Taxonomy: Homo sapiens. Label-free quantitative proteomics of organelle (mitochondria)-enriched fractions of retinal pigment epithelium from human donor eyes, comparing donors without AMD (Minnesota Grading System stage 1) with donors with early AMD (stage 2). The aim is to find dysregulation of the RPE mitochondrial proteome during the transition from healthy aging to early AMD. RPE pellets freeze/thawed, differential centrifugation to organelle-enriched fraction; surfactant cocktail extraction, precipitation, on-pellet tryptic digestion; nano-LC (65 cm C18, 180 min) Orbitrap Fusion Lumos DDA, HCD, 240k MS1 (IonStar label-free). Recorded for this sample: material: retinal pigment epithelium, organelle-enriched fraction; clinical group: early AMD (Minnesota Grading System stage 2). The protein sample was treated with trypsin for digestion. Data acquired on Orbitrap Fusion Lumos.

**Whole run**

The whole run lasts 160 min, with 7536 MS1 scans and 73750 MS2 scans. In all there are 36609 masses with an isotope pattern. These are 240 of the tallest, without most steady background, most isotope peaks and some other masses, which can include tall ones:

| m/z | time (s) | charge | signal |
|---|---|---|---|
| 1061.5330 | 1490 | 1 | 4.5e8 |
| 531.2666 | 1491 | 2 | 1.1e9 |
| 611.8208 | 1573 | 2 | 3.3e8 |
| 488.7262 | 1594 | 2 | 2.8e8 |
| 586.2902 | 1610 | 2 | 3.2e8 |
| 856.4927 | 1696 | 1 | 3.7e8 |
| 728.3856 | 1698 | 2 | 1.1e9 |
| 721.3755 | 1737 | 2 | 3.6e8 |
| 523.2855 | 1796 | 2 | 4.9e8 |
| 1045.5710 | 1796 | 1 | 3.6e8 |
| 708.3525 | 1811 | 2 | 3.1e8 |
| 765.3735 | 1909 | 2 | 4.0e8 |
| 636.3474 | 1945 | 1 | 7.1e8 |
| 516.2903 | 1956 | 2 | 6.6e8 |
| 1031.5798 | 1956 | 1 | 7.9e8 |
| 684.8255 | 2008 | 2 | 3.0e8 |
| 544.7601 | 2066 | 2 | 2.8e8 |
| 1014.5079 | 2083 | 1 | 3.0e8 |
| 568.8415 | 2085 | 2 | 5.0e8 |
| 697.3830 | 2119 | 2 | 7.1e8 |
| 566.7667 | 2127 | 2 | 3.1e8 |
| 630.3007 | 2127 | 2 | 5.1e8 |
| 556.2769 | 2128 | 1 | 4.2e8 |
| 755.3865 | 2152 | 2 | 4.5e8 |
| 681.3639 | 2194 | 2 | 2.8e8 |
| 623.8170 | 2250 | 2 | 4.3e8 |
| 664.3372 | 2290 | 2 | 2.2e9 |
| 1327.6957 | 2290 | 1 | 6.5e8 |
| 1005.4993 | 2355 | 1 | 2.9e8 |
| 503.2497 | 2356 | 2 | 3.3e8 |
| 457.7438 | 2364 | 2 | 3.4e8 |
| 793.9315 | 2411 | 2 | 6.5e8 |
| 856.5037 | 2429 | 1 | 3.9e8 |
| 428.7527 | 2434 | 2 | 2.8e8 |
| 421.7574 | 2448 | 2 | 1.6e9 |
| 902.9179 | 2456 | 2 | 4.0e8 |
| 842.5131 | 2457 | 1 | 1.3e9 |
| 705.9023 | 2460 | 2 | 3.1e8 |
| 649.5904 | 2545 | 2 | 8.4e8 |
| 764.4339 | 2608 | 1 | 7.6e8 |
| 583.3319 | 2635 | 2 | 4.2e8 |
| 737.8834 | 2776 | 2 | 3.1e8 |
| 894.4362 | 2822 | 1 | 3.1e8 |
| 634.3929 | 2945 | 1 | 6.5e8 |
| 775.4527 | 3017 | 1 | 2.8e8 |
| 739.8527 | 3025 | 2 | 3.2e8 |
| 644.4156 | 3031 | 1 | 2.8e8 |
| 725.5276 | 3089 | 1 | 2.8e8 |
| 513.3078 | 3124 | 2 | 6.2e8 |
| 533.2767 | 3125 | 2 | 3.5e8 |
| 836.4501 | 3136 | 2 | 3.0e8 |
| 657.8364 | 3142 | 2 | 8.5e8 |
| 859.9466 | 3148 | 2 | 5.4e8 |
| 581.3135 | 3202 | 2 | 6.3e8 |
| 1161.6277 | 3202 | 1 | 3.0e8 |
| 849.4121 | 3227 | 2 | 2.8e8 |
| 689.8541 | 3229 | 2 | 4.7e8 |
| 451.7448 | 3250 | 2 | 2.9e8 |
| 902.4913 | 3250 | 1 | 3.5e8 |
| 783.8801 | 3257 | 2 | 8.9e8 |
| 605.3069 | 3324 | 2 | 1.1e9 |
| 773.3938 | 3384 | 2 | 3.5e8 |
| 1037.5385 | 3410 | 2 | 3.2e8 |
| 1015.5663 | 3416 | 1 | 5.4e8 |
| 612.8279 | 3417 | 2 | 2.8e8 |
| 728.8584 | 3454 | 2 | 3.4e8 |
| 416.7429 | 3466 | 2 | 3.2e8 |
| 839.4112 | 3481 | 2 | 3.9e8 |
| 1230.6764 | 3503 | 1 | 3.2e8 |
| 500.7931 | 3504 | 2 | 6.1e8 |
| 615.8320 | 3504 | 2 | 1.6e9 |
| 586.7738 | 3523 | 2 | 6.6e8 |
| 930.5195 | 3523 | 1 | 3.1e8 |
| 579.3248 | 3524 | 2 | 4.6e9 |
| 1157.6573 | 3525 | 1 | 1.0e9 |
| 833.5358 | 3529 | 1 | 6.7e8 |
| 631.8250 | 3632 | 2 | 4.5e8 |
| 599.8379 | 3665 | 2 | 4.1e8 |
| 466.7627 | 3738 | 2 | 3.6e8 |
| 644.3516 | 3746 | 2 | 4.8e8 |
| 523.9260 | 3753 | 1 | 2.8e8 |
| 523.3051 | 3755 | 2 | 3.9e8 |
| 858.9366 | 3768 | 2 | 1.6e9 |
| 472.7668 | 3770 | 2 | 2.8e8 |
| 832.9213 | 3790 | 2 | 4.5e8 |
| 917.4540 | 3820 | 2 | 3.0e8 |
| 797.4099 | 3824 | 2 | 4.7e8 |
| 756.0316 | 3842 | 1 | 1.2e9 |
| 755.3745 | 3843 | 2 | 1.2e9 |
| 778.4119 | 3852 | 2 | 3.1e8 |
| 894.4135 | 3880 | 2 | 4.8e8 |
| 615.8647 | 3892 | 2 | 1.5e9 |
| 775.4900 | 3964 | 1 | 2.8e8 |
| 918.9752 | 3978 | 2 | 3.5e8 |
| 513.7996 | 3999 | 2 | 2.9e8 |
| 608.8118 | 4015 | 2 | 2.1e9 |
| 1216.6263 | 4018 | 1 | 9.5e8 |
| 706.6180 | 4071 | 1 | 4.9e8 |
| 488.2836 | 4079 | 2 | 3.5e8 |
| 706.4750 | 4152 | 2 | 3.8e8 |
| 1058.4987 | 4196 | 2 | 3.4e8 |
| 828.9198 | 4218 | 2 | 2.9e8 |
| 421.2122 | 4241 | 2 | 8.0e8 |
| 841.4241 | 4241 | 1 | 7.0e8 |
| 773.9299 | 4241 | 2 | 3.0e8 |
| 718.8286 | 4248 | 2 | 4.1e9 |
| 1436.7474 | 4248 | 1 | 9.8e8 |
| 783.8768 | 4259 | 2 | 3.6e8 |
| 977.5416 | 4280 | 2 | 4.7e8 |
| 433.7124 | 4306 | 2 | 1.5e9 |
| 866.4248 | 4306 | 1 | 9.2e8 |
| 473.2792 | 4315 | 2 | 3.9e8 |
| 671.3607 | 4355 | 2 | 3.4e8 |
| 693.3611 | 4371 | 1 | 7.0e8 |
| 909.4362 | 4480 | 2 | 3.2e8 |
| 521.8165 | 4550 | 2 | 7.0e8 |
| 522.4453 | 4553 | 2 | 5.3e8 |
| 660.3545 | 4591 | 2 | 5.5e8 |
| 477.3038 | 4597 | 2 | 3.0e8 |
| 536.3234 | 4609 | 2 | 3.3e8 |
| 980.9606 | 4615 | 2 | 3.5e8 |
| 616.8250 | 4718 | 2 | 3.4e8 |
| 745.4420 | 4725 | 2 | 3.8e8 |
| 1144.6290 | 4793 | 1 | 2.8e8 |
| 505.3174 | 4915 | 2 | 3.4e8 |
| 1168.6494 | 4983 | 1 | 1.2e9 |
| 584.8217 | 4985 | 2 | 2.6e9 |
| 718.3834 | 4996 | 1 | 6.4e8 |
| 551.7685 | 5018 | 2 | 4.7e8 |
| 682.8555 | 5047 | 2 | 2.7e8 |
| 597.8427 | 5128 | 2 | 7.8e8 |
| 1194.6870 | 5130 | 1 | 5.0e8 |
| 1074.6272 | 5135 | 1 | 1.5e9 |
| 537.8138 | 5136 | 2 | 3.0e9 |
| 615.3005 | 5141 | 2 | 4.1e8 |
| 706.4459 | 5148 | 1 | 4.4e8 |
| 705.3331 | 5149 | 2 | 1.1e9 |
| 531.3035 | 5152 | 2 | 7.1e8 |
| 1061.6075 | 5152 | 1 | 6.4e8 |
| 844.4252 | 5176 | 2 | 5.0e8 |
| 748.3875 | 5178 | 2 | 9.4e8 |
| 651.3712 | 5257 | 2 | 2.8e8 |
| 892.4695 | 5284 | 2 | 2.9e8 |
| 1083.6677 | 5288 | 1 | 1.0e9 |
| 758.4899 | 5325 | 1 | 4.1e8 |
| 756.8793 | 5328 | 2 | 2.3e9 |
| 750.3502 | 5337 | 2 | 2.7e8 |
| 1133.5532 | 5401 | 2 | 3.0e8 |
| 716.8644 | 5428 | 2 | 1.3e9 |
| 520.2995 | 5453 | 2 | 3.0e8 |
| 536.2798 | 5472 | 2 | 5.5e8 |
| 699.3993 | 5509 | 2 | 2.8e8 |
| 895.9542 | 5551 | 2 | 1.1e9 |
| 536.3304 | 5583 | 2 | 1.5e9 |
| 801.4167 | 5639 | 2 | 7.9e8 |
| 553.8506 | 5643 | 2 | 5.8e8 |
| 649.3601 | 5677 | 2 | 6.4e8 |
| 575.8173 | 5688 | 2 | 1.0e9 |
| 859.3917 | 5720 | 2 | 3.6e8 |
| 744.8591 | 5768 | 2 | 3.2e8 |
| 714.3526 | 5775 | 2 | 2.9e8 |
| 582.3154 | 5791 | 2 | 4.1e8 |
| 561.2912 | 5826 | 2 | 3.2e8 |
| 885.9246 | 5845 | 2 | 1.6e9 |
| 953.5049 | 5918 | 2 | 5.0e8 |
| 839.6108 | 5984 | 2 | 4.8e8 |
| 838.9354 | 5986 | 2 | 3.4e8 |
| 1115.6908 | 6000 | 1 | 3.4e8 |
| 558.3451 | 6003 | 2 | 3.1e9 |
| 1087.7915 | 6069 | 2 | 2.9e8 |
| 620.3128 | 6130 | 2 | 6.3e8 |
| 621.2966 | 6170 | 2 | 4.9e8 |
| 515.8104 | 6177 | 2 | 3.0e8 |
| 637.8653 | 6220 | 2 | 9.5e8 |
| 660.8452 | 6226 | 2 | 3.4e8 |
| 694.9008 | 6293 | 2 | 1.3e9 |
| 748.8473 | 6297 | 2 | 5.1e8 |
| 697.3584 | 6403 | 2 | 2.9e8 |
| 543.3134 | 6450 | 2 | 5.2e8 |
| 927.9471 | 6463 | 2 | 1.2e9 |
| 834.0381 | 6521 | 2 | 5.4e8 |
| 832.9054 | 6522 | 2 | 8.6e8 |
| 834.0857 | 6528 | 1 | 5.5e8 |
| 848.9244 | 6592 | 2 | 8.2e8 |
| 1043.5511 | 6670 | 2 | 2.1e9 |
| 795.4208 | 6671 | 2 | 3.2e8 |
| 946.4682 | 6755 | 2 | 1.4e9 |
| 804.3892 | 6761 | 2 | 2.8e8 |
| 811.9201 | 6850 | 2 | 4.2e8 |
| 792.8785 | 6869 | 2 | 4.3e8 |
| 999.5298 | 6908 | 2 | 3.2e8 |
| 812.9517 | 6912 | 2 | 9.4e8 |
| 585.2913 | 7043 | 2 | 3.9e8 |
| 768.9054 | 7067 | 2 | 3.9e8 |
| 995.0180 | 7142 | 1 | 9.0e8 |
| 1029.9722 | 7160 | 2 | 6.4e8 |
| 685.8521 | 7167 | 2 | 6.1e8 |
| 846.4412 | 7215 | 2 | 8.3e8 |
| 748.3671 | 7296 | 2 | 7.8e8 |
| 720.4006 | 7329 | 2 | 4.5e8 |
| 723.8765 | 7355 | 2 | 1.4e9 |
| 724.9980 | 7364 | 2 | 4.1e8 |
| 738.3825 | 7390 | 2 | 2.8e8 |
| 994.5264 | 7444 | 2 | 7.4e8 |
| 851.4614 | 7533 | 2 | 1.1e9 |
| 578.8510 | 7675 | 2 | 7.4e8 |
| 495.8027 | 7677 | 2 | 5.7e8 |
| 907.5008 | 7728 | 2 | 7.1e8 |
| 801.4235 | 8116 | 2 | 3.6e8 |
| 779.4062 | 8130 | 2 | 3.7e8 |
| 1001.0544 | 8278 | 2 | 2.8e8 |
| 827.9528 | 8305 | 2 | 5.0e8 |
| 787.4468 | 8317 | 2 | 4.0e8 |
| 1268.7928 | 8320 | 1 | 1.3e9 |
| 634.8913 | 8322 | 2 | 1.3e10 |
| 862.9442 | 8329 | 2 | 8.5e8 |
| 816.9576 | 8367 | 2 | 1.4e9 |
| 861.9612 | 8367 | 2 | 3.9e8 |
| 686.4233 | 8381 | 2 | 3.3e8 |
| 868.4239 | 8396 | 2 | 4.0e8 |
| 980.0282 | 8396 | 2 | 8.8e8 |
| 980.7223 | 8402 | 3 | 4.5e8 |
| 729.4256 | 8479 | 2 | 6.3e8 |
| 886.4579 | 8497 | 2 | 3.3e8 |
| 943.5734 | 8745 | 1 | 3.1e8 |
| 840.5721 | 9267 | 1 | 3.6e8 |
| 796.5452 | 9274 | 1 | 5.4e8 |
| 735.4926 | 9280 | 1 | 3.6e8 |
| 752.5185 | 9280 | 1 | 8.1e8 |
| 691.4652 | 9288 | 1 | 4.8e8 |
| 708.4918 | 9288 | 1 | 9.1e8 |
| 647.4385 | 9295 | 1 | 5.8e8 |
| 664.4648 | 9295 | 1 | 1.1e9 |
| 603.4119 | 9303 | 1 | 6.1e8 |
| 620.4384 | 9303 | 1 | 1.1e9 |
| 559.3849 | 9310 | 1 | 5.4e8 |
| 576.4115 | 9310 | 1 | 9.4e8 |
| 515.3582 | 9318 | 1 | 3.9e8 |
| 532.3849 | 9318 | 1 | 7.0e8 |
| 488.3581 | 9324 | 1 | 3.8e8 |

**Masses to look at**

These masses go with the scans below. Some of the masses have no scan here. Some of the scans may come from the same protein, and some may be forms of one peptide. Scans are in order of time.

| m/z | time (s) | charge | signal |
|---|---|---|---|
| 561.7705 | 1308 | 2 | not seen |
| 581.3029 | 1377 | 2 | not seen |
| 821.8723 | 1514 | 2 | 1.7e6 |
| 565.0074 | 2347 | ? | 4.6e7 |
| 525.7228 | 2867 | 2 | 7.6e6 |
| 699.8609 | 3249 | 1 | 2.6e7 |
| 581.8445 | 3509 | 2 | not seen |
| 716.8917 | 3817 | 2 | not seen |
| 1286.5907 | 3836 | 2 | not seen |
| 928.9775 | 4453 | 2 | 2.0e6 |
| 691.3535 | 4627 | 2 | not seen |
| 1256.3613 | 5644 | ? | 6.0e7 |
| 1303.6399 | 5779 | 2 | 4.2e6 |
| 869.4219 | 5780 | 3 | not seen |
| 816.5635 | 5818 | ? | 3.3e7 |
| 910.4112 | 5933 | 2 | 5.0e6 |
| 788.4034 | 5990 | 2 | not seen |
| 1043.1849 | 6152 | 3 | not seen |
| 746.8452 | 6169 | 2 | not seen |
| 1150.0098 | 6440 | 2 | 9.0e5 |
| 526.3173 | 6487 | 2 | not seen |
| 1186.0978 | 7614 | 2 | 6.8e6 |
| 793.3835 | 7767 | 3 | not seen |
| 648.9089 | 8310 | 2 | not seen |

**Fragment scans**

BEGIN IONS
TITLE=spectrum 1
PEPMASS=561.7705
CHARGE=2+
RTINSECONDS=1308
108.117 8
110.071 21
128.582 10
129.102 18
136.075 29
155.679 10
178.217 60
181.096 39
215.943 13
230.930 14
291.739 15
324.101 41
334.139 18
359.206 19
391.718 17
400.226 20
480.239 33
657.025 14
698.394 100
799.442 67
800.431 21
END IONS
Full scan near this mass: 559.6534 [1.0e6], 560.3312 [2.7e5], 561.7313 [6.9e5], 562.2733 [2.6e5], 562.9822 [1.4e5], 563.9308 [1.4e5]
First choice: YC[+57.0215]TPNKPSR
Certainty: almost certain, 99%
Marked peaks:
y3 359.21
y6 698.39
y7 799.44
y7++ 400.23
y8++ 480.24
b2 324.10
imm Y 136.08

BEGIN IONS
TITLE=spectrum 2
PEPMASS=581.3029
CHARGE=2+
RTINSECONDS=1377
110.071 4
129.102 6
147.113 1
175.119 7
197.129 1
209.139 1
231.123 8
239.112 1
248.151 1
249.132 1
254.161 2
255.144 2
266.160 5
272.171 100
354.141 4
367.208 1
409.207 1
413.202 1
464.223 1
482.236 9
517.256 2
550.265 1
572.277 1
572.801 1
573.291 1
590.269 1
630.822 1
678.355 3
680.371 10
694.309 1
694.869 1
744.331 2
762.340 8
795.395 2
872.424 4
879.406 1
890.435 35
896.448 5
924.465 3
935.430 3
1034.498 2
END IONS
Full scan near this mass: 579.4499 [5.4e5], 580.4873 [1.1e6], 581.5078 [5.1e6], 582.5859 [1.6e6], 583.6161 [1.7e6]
First choice: KHTDPVPDPR
Certainty: almost certain, 99%
Marked peaks:
y1 175.12
y2 272.17
y6 680.37
y7 795.40
y8 896.45
y9++ 517.26
b2 266.16
b3 367.21
b4 482.24
b6 678.36
b8 890.44
y2-H2O 254.16
y2-NH3 255.14
b2-H2O 248.15
b2-NH3 249.13
b4-H2O 464.22
b8-H2O 872.42
internal PV 197.13
internal HT 239.11
internal HTD 354.14
internal DPVP 409.21
internal TDPV 413.20
imm H 110.07

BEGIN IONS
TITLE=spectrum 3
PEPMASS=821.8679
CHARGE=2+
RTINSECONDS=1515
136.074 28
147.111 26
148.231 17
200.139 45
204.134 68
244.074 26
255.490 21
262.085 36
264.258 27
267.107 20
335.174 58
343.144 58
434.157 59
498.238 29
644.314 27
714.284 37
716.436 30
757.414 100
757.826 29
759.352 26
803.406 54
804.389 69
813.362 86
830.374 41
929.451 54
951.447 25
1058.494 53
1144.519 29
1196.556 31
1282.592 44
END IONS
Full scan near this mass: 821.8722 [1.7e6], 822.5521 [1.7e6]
First choice: C[+57.0215]TVSHEVADC[+57.0215]SHLK
Certainty: almost certain, 99%
Marked peaks:
y1 147.11
y5 644.31
y6 759.35
y7 830.37
y8 929.45
y9 1058.49
y11 1282.59
b2 262.09
b6 714.28
b7 813.36
b2-H2O 244.07
b3-H2O 343.14
internal HE 267.11

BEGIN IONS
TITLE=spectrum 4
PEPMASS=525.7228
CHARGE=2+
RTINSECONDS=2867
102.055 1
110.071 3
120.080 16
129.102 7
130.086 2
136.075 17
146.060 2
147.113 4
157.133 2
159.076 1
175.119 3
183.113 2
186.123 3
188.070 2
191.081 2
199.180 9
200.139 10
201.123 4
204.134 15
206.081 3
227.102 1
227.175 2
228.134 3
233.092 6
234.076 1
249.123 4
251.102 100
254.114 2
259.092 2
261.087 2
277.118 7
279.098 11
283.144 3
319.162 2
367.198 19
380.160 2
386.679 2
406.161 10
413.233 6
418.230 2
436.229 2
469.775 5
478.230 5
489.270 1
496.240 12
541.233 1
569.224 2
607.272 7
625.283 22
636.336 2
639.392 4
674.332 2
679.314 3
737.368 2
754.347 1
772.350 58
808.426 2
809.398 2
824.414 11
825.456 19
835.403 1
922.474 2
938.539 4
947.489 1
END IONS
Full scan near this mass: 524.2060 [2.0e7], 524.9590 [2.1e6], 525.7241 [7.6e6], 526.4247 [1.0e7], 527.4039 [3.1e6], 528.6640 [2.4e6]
First choice: DYFEEYGK
Certainty: almost certain, 99%
Marked peaks:
y1 147.11
y2 204.13
y3 367.20
y4 496.24
y5 625.28
y6 772.35
y6++ 386.68
b2 279.10
y1-H2O 129.10
y1-NH3 130.09
y2-H2O 186.12
y4-H2O 478.23
y5-H2O 607.27
y6-H2O 754.35
b2-H2O 261.09
a2 251.10
internal FE-CO 249.12
internal EE 259.09
internal FE 277.12
internal FEE 406.16
internal YFEE 569.22
imm E 102.06
imm F 120.08
imm Y 136.08

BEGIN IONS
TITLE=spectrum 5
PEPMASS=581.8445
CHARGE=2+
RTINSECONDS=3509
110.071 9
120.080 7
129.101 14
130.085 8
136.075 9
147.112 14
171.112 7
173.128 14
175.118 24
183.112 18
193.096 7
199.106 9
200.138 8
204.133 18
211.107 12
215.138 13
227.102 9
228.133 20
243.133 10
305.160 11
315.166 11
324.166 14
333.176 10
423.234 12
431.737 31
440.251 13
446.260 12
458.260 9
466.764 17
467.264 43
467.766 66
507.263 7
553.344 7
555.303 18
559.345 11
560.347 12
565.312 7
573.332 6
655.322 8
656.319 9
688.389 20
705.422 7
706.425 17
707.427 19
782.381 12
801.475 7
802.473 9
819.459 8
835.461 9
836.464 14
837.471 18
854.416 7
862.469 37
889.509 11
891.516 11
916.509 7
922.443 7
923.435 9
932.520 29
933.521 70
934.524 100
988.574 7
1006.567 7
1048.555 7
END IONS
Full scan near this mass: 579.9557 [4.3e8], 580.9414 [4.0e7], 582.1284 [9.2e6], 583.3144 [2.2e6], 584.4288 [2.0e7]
First choice: LGLPARPWPR
Certainty: almost certain, 98%
Marked peaks:
y1 175.12
y4 555.30
y7++ 440.25
b2 171.11
b8 891.52
b8++ 446.26
b9 988.57
y7-NH3 862.47
y7-NH3++ 431.74
precursor-NH3++ 573.33

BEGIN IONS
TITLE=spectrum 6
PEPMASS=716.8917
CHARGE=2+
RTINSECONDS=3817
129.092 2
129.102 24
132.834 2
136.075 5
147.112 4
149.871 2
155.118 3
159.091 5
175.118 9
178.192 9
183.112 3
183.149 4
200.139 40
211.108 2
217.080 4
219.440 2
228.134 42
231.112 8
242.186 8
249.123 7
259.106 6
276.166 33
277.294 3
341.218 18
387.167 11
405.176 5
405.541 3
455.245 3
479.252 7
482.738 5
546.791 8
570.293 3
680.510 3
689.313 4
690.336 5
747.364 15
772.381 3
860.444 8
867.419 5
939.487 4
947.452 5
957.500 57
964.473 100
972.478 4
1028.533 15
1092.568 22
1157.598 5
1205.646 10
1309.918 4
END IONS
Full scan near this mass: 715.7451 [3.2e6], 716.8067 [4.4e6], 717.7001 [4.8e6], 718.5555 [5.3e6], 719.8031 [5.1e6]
First choice: NLIKPFLSEDTR
Certainty: almost certain, 99%
Marked peaks:
y1 175.12
y2 276.17
y7 867.42
y8 964.47
y8++ 482.74
y9 1092.57
y9++ 546.79
y10 1205.65
b2 228.13
b3 341.22
y8-NH3 947.45
b2-NH3 211.11
a2 200.14
internal SE 217.08
internal IK 242.19
internal PFLSED 689.31

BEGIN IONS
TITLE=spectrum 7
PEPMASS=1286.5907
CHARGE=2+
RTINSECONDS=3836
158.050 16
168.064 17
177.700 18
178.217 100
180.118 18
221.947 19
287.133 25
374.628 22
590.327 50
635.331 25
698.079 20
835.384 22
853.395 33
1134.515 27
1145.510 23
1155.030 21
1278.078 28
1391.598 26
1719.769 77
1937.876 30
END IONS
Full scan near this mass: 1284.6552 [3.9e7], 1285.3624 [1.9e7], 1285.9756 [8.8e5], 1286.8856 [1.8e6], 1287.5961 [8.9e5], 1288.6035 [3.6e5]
First choice: LQQHQSMPGTMAEAEDLDGGTLSR
Certainty: about even, 60%
Marked peaks:
y6 590.33
y17 1719.77
y19 1937.88
b5 635.33
b7 853.40
b7-H2O 835.38
precursor-NH3++ 1278.08

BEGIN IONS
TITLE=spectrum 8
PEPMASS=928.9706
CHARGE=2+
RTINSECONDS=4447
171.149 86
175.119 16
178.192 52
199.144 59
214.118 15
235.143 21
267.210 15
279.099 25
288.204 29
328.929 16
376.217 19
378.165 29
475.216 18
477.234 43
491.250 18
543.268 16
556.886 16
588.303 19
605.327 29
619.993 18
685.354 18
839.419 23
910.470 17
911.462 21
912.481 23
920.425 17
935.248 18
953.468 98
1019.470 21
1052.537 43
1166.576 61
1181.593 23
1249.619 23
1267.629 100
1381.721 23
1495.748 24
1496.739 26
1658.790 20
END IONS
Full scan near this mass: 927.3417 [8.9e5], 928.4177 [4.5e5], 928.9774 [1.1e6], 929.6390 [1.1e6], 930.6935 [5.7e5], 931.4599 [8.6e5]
First choice: VVYDITNVNSFQQTTK
Certainty: almost certain, 99%
Marked peaks:
y5 605.33
y7 839.42
y8 953.47
y9 1052.54
y10 1166.58
y11 1267.63
y13 1495.75
y14 1658.79
b2 199.14
b4 477.23
y5-NH3 588.30
y11-H2O 1249.62
a2 171.15
internal NV 214.12
internal YD 279.10
internal VYD 378.17
internal VYDI 491.25
y13 M+1 1496.74

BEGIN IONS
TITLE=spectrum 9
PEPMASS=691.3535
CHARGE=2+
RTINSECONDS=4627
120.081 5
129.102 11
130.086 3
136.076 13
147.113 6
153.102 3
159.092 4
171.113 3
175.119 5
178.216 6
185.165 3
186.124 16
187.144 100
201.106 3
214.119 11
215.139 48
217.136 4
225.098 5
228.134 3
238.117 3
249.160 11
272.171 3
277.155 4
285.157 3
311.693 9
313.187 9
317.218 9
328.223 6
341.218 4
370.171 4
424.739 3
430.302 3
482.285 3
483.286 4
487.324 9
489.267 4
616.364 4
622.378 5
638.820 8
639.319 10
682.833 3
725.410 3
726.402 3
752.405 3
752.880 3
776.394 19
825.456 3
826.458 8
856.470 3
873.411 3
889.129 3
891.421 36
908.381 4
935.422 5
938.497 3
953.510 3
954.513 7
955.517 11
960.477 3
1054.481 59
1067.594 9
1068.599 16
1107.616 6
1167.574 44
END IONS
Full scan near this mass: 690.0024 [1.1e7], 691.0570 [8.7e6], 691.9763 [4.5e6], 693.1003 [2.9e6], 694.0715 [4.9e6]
First choice: TIIYDC[+57.0215]EGLGLK
Certainty: almost certain, 99%
Marked peaks:
y1 147.11
y3 317.22
y4 430.30
y5 487.32
y6 616.36
y7 776.39
y8 891.42
y9 1054.48
y10 1167.57
b2 215.14
b3 328.22
y1-H2O 129.10
y1-NH3 130.09
y8-H2O 873.41
a2 187.14
internal GL 171.11
internal GLG 228.13
internal IY-CO 249.16
internal IY 277.16
internal GLGL 341.22
imm Y 136.08

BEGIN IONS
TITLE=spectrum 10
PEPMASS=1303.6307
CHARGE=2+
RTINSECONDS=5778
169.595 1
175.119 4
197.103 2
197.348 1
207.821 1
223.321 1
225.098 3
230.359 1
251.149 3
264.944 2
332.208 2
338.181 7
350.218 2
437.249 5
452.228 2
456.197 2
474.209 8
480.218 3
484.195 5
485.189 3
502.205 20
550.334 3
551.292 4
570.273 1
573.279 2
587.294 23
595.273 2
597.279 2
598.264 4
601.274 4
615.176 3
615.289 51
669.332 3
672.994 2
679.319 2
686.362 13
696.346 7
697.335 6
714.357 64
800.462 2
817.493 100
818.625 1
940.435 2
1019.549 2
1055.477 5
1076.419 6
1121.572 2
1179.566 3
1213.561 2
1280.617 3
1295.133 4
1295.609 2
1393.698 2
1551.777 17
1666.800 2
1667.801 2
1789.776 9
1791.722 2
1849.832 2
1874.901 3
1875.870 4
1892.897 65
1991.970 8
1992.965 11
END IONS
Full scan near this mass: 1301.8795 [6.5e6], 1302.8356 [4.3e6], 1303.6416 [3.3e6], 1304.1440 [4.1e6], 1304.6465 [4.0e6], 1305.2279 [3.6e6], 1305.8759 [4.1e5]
First choice: YNSHLVPEDGTLTC[+57.0215]SDPGIYVLR
Certainty: almost certain, 99%
Marked peaks:
y1 175.12
y4 550.33
y7 817.49
y9 1019.55
y10 1179.57
y11 1280.62
y12 1393.70
y14 1551.78
y15 1666.80
y17 1892.90
y18 1991.97
y20++ 1121.57
b4 502.21
b5 615.29
b6 714.36
b8 940.44
b9 1055.48
b11 1213.56
b16 1789.78
y7-NH3 800.46
y17-H2O 1874.90
y17-NH3 1875.87
b4-H2O 484.20
b5-H2O 597.28
b5-NH3 598.26
b6-H2O 696.35
b6-NH3 697.34
a4 474.21
a5 587.29
a6 686.36
precursor-NH3++ 1295.13
internal SH-CO 197.10
internal SH 225.10
internal HL 251.15
internal SHL 338.18
internal HLV 350.22
internal SHLV 437.25
internal NSHL 452.23
y15 M+1 1667.80
y18 M+1 1992.97

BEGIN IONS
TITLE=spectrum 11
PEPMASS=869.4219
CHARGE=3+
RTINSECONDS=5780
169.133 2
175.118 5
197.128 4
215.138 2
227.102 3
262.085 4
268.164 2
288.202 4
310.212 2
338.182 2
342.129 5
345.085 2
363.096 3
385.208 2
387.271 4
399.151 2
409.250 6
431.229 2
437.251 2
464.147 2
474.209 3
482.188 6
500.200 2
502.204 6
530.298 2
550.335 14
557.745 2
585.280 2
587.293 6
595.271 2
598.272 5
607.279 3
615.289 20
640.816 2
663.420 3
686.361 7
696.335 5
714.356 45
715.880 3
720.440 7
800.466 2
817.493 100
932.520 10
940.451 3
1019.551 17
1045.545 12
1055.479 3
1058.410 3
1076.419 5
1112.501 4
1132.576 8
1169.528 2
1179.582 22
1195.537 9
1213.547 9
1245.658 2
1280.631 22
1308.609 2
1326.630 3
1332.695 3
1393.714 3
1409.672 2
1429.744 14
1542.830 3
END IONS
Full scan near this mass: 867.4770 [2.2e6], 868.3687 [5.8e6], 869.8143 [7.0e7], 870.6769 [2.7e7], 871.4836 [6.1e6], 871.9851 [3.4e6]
Same neutral mass as scan 10, in a different charge state and at about the same time. Shared peaks include scan 10's b11, y1, y4, y7, y9, y10, y11 and y12.
First choice: YNSHLVPEDGTLTC[+57.0215]SDPGIYVLR
Certainty: almost certain, 99%
Marked peaks:
y1 175.12
y2 288.20
y3 387.27
y4 550.34
y5 663.42
y6 720.44
y7 817.49
y7++ 409.25
y8 932.52
y9 1019.55
y10 1179.58
y11 1280.63
y11++ 640.82
y12 1393.71
b4 502.20
b5 615.29
b6 714.36
b8 940.45
b9 1055.48
b10 1112.50
b11 1213.55
b11++ 607.28
b12 1326.63
y7-NH3 800.47
b11-H2O 1195.54
b13-H2O 1409.67
a4 474.21
a5 587.29
a6 686.36
internal TL 215.14
internal PE 227.10
internal TC[+57.0215] 262.09
internal PGI 268.16
internal SHL 338.18
internal PED 342.13
internal C[+57.0215]SD-H2O 345.09
internal C[+57.0215]SD 363.10
internal PEDG 399.15
internal PGIY 431.23
internal SHLV 437.25
internal TC[+57.0215]SD 464.15
internal PEDGT 500.20
internal PGIYV 530.30
Likely interfering peptide: VPLPSLSPTMQAGTIAR (2+, m/z 869.98): b2 197.13, b3 310.21, y10 1045.55, y11 1132.58, y12 1245.66, y13 1332.70, y14 1429.74, y15 1542.83

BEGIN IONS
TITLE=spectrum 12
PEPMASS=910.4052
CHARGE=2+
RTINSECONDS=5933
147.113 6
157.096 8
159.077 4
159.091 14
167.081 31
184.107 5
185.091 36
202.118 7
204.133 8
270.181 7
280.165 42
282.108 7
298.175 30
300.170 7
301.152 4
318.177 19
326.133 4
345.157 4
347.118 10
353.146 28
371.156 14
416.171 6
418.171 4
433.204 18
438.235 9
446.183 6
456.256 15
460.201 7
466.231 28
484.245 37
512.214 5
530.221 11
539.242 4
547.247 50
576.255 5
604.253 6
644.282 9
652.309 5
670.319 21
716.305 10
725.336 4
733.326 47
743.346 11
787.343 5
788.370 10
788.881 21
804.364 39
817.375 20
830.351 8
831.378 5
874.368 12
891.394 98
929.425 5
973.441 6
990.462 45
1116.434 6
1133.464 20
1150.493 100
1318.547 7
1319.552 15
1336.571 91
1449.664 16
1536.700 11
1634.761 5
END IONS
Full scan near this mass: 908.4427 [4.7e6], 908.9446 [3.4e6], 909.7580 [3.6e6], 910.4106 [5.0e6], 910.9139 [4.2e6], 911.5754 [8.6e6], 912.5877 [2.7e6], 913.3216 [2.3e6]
First choice: ADPSLWC[+57.0215]VSAWNDNGK
Certainty: almost certain, 99%
Marked peaks:
y1 147.11
y2 204.13
y3 318.18
y4 433.20
y5 547.25
y6 733.33
y7 804.36
y8 891.39
y9 990.46
y10 1150.49
y11 1336.57
y12 1449.66
y12++ 725.34
y13 1536.70
y14++ 817.38
b4 371.16
b5 484.25
b6 670.32
b7 830.35
b8 929.43
y3-NH3 301.15
y5-NH3 530.22
y6-NH3 716.31
y7-NH3 787.34
y8-NH3 874.37
y9-NH3 973.44
y10-NH3 1133.46
y11-NH3 1319.55
b4-H2O 353.15
b5-H2O 466.23
b6-H2O 652.31
a2 159.08
internal PS-CO 157.10
internal PS-H2O 167.08
internal PS 185.09
internal PSL-H2O 280.17
internal PSL 298.18
internal LW 300.17
internal SAW 345.16
internal WC[+57.0215] 347.12
internal WC[+57.0215]V 446.18
internal LWC[+57.0215] 460.20
internal PSLWC[+57.0215] 644.28
imm W 159.09

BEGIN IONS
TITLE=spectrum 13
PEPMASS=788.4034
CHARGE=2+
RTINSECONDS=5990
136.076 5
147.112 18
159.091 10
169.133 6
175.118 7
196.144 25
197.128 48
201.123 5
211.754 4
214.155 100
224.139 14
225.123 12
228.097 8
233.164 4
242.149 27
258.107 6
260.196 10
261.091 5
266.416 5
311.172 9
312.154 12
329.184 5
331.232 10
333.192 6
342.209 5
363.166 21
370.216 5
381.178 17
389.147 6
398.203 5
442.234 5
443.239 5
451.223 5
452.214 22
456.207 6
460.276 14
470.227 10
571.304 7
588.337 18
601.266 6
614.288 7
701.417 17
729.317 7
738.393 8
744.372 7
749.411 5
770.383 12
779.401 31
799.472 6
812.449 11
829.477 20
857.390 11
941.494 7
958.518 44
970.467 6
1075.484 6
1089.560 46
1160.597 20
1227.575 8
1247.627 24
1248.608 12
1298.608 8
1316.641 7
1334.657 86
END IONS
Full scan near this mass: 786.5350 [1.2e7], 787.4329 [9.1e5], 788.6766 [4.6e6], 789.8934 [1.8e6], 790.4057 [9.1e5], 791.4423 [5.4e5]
First choice: QISSAMEQLQEALK
Certainty: almost certain, 99%
Marked peaks:
y1 147.11
y2 260.20
y3 331.23
y4 460.28
y5 588.34
y6 701.42
y7 829.48
y8 958.52
y9 1089.56
y10 1160.60
y11 1247.63
y12 1334.66
b2 242.15
b3 329.18
y5-NH3 571.30
y7-NH3 812.45
y8-NH3 941.49
b2-H2O 224.14
b2-NH3 225.12
b3-H2O 311.17
b3-NH3 312.15
b4-H2O 398.20
b5-NH3 470.23
b6-NH3 601.27
b7-H2O 729.32
b8-H2O 857.39
b9-H2O 970.47
b11-H2O 1227.58
b12-H2O 1298.61
a2 214.16
precursor-H2O++ 779.40
internal IS 201.12
internal EQ 258.11
internal ME 261.09
internal MEQ 389.15

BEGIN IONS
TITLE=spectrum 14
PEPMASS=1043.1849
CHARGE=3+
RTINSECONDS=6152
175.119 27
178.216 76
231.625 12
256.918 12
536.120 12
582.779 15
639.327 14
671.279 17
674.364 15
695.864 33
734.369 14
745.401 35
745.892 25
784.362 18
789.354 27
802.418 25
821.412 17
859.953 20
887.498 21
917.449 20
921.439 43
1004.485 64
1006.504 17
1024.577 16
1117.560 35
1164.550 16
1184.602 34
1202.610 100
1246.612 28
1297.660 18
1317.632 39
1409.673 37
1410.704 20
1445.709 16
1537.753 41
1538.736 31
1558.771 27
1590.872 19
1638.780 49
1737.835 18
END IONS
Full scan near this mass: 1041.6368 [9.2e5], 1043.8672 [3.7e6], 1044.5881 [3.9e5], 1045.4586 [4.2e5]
First choice: C[+39.9949]LREEIHKDLLVTGAYEISDQSGGAGGLR
Certainty: more likely than not, 70%
Marked peaks:
y1 175.12
y8 674.36
y9 802.42
y10 917.45
y11 1004.49
y12 1117.56
y13 1246.61
y14 1409.67
y16 1537.75
y17 1638.78
y18 1737.84
b5 671.28
b6 784.36
b7 921.44
b9 1164.55
b9++ 582.78
b10++ 639.33
b11++ 695.86
b12++ 745.40
b15++ 859.95

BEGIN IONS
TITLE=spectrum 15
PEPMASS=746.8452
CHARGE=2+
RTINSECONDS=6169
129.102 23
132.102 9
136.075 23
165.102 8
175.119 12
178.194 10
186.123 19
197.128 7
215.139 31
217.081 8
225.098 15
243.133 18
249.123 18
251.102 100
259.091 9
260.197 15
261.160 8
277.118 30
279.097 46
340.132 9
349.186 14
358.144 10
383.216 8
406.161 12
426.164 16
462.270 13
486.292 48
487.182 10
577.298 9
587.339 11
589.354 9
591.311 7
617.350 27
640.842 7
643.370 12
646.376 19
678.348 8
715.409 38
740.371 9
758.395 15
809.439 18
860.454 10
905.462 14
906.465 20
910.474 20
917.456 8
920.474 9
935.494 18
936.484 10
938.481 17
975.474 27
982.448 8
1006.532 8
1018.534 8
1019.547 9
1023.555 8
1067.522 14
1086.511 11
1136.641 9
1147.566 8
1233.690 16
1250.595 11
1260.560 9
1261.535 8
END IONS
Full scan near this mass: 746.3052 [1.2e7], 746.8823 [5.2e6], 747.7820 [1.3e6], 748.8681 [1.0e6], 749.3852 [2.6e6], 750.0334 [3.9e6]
Against scan 4, the neutral mass is about 442.24 Da heavier. Shared peaks include scan 4's b2. Shifted by that mass: that scan's y1 to 589.35 (y5 here), y2 to 646.38 (y6 here), y3 to 809.44 (y7 here), y4 to 938.48 (y8 here), y5 to 1067.52 (y9 here).
First choice: DYFEEYGKIDTI
Certainty: almost certain, 99%
Marked peaks:
y1 132.10
y5 589.35
y6 646.38
y7 809.44
y8 938.48
y9 1067.52
b2 279.10
b3 426.16
y2-H2O 215.14
y8-H2O 920.47
a2 251.10
internal YGK 349.19
internal FEE 406.16
internal YGKI 462.27
imm Y 136.08

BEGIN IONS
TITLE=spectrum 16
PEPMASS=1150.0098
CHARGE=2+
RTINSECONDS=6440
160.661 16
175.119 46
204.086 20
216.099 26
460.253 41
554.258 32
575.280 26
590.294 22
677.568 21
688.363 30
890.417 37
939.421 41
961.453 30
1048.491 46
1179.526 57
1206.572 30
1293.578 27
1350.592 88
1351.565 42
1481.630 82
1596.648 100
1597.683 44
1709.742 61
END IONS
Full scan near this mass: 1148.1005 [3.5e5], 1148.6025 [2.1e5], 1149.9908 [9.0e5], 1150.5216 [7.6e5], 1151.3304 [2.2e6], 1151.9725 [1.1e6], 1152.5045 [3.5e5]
First choice: SQSSSLLDMGNMSASDLDVADR
Certainty: almost certain, 99%
Marked peaks:
y1 175.12
y4 460.25
y5 575.28
y6 688.36
y8 890.42
y9 961.45
y10 1048.49
y11 1179.53
y12 1293.58
y13 1350.59
y14 1481.63
y15 1596.65
y16 1709.74
b2 216.10

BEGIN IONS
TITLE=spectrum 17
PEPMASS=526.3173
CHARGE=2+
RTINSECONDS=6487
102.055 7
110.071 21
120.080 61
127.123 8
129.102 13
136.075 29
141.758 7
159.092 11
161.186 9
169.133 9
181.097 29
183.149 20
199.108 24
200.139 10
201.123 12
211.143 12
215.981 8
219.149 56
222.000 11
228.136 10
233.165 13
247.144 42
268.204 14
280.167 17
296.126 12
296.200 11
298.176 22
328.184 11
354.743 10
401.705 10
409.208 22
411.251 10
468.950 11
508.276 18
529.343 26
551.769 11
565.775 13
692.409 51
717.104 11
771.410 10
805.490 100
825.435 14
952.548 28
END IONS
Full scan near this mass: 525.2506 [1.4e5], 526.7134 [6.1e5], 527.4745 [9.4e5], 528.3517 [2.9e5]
First choice: VFLYQILR
Certainty: almost certain, 99%
Marked peaks:
y4 529.34
y5 692.41
y6 805.49
y7 952.55
b2 247.14
a2 219.15
imm F 120.08
imm Y 136.08

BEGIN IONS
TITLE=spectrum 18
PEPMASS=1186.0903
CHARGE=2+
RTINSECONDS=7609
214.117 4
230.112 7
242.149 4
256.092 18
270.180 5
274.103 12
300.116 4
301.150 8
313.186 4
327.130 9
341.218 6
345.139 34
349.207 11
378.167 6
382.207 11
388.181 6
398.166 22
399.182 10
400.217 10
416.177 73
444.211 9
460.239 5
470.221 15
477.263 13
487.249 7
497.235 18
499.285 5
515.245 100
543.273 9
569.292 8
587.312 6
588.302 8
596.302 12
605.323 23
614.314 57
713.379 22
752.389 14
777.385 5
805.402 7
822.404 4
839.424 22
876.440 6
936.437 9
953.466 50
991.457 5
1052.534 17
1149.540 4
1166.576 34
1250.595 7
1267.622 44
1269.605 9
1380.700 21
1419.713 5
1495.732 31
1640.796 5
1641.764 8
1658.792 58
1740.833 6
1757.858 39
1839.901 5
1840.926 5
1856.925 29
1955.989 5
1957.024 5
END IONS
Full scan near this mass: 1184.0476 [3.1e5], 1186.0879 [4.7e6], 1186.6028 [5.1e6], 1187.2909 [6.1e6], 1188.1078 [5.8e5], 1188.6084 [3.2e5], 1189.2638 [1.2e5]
Compared with scan 8, this peptide measures about 514.24 Da heavier. Shared peaks include scan 8's y5, y7, y8, y9, y10, y11, y13 and y14. Shifted by that mass: that scan's b2 to 713.38 (b8 here), b4 to 991.46 (b10 here).
First choice: DSAAAVVVYDITNVNSFQQTTK
Certainty: almost certain, 99%
Marked peaks:
y3 349.21
y4 477.26
y5 605.32
y6 752.39
y7 839.42
y8 953.47
y9 1052.53
y10 1166.58
y11 1267.62
y12 1380.70
y13 1495.73
y14 1658.79
y15 1757.86
y16 1856.93
y17 1955.99
b3 274.10
b4 345.14
b5 416.18
b6 515.25
b7 614.31
b8 713.38
b9 876.44
b10 991.46
y4-NH3 460.24
y5-H2O 587.31
y5-NH3 588.30
y7-NH3 822.40
y8-NH3 936.44
y10-NH3 1149.54
y11-NH3 1250.60
y14-H2O 1640.80
y14-NH3 1641.76
y15-NH3 1740.83
y16-NH3 1839.90
b3-H2O 256.09
b4-H2O 327.13
b5-H2O 398.17
b6-H2O 497.24
b7-H2O 596.30
a5 388.18
a6 487.25
internal NV 214.12
internal QT 230.11
internal AAV 242.15
internal AVV 270.18
internal VNS 301.15
internal AAAV 313.19
internal AAVV 341.22
internal VYD 378.17

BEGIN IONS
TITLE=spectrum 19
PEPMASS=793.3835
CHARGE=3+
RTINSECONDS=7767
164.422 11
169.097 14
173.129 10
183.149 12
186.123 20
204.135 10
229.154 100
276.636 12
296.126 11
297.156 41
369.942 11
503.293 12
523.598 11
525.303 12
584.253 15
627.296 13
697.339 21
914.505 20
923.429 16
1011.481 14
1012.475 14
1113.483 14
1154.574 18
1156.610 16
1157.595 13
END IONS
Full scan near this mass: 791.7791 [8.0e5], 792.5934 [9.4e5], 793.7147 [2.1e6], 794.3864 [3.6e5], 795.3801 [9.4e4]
First choice: IPEDEIWQSEPESVDVPAQPI
Certainty: highly likely, 90%
Marked peaks:
y2 229.15
y5 525.30
b5 584.25
b6 697.34
b8 1011.48
a2 183.15
internal PAQ 297.16
internal PESVDV 627.30
b8 M+1 1012.48

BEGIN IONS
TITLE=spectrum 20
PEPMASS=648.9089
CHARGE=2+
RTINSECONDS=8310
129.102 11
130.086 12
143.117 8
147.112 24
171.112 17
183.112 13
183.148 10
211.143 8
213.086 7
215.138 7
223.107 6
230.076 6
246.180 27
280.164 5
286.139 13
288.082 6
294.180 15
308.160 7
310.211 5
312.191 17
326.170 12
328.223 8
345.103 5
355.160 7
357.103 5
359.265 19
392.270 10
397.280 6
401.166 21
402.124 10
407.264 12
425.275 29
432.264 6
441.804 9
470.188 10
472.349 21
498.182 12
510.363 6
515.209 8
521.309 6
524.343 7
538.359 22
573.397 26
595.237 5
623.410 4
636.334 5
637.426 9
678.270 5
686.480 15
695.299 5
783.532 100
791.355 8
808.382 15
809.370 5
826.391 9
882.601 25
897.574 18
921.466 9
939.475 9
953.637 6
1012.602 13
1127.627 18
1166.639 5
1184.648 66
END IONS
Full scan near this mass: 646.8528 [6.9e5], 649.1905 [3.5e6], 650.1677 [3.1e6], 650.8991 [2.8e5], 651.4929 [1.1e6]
First choice: ETLAPSLLLVLK
Certainty: highly likely, 90%
Marked peaks:
y1 147.11
y3 359.27
y4 472.35
y8 882.60
y8++ 441.80
y9 953.64
y1-H2O 129.10
y1-NH3 130.09
b2-H2O 213.09
b3-H2O 326.17

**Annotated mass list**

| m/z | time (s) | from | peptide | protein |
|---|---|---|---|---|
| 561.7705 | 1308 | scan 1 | YC[+57.0215]TPNKPSR | ATP2A2 |
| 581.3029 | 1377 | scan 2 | KHTDPVPDPR | ATP2A2 |
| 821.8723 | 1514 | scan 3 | C[+57.0215]TVSHEVADC[+57.0215]SHLK | TLR3 |
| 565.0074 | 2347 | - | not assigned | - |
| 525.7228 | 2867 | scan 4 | DYFEEYGK | HNRNPA2B1 |
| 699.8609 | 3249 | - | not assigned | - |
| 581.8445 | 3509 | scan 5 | LGLPARPWPR | MTARC2 |
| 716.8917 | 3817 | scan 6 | NLIKPFLSEDTR | SEC14L2 |
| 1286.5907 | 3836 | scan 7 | LQQHQSMPGTMAEAEDLDGGTLSR (uncertain) | EXOC1, if the peptide is right |
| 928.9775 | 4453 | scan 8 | VVYDITNVNSFQQTTK | RAB6A (or a close relative) |
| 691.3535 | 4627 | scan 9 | TIIYDC[+57.0215]EGLGLK | SEC14L2 |
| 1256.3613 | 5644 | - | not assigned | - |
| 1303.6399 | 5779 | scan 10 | YNSHLVPEDGTLTC[+57.0215]SDPGIYVLR | SEC14L2 |
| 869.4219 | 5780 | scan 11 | YNSHLVPEDGTLTC[+57.0215]SDPGIYVLR | SEC14L2 |
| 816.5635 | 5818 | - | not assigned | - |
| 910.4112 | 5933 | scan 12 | ADPSLWC[+57.0215]VSAWNDNGK | MGAT1 |
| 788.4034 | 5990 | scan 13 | QISSAMEQLQEALK | TTC7A |
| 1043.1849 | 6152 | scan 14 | C[+39.9949]LREEIHKDLLVTGAYEISDQSGGAGGLR (uncertain) | TMED10, if the peptide is right |
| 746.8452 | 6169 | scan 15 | DYFEEYGKIDTI | HNRNPA2B1 |
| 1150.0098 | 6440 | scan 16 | SQSSSLLDMGNMSASDLDVADR | EXOC1 |
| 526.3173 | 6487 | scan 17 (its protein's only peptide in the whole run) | VFLYQILR | NLK (rests on one peptide) |
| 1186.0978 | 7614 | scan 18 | DSAAAVVVYDITNVNSFQQTTK | a variant or close relative of RAB6A |
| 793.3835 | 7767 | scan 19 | IPEDEIWQSEPESVDVPAQPI | MAOB |
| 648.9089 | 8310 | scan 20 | ETLAPSLLLVLK | PPIP5K1 |

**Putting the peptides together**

- Scans 1 and 2: 2 peptides of Sarcoplasmic/endoplasmic reticulum calcium ATPase 2 (ATP2A2, P16615). These scans cover residues 189-198 and 497-505 of its 1042 residues.
- Scans 4 and 15: 2 peptides of Heterogeneous nuclear ribonucleoproteins A2/B1 (HNRNPA2B1, P22626). These scans cover residues 130-141 of its 353 residues.
- Scans 6, 9, 10 and 11: 3 peptides of SEC14-like protein 2 (SEC14L2, O76054). These scans cover residues 150-161, 203-214 and 342-364 of its 403 residues.
- Scans 8 and 18: 2 peptides of Ras-related protein Rab-6A (RAB6A, P20340) or of its close relatives.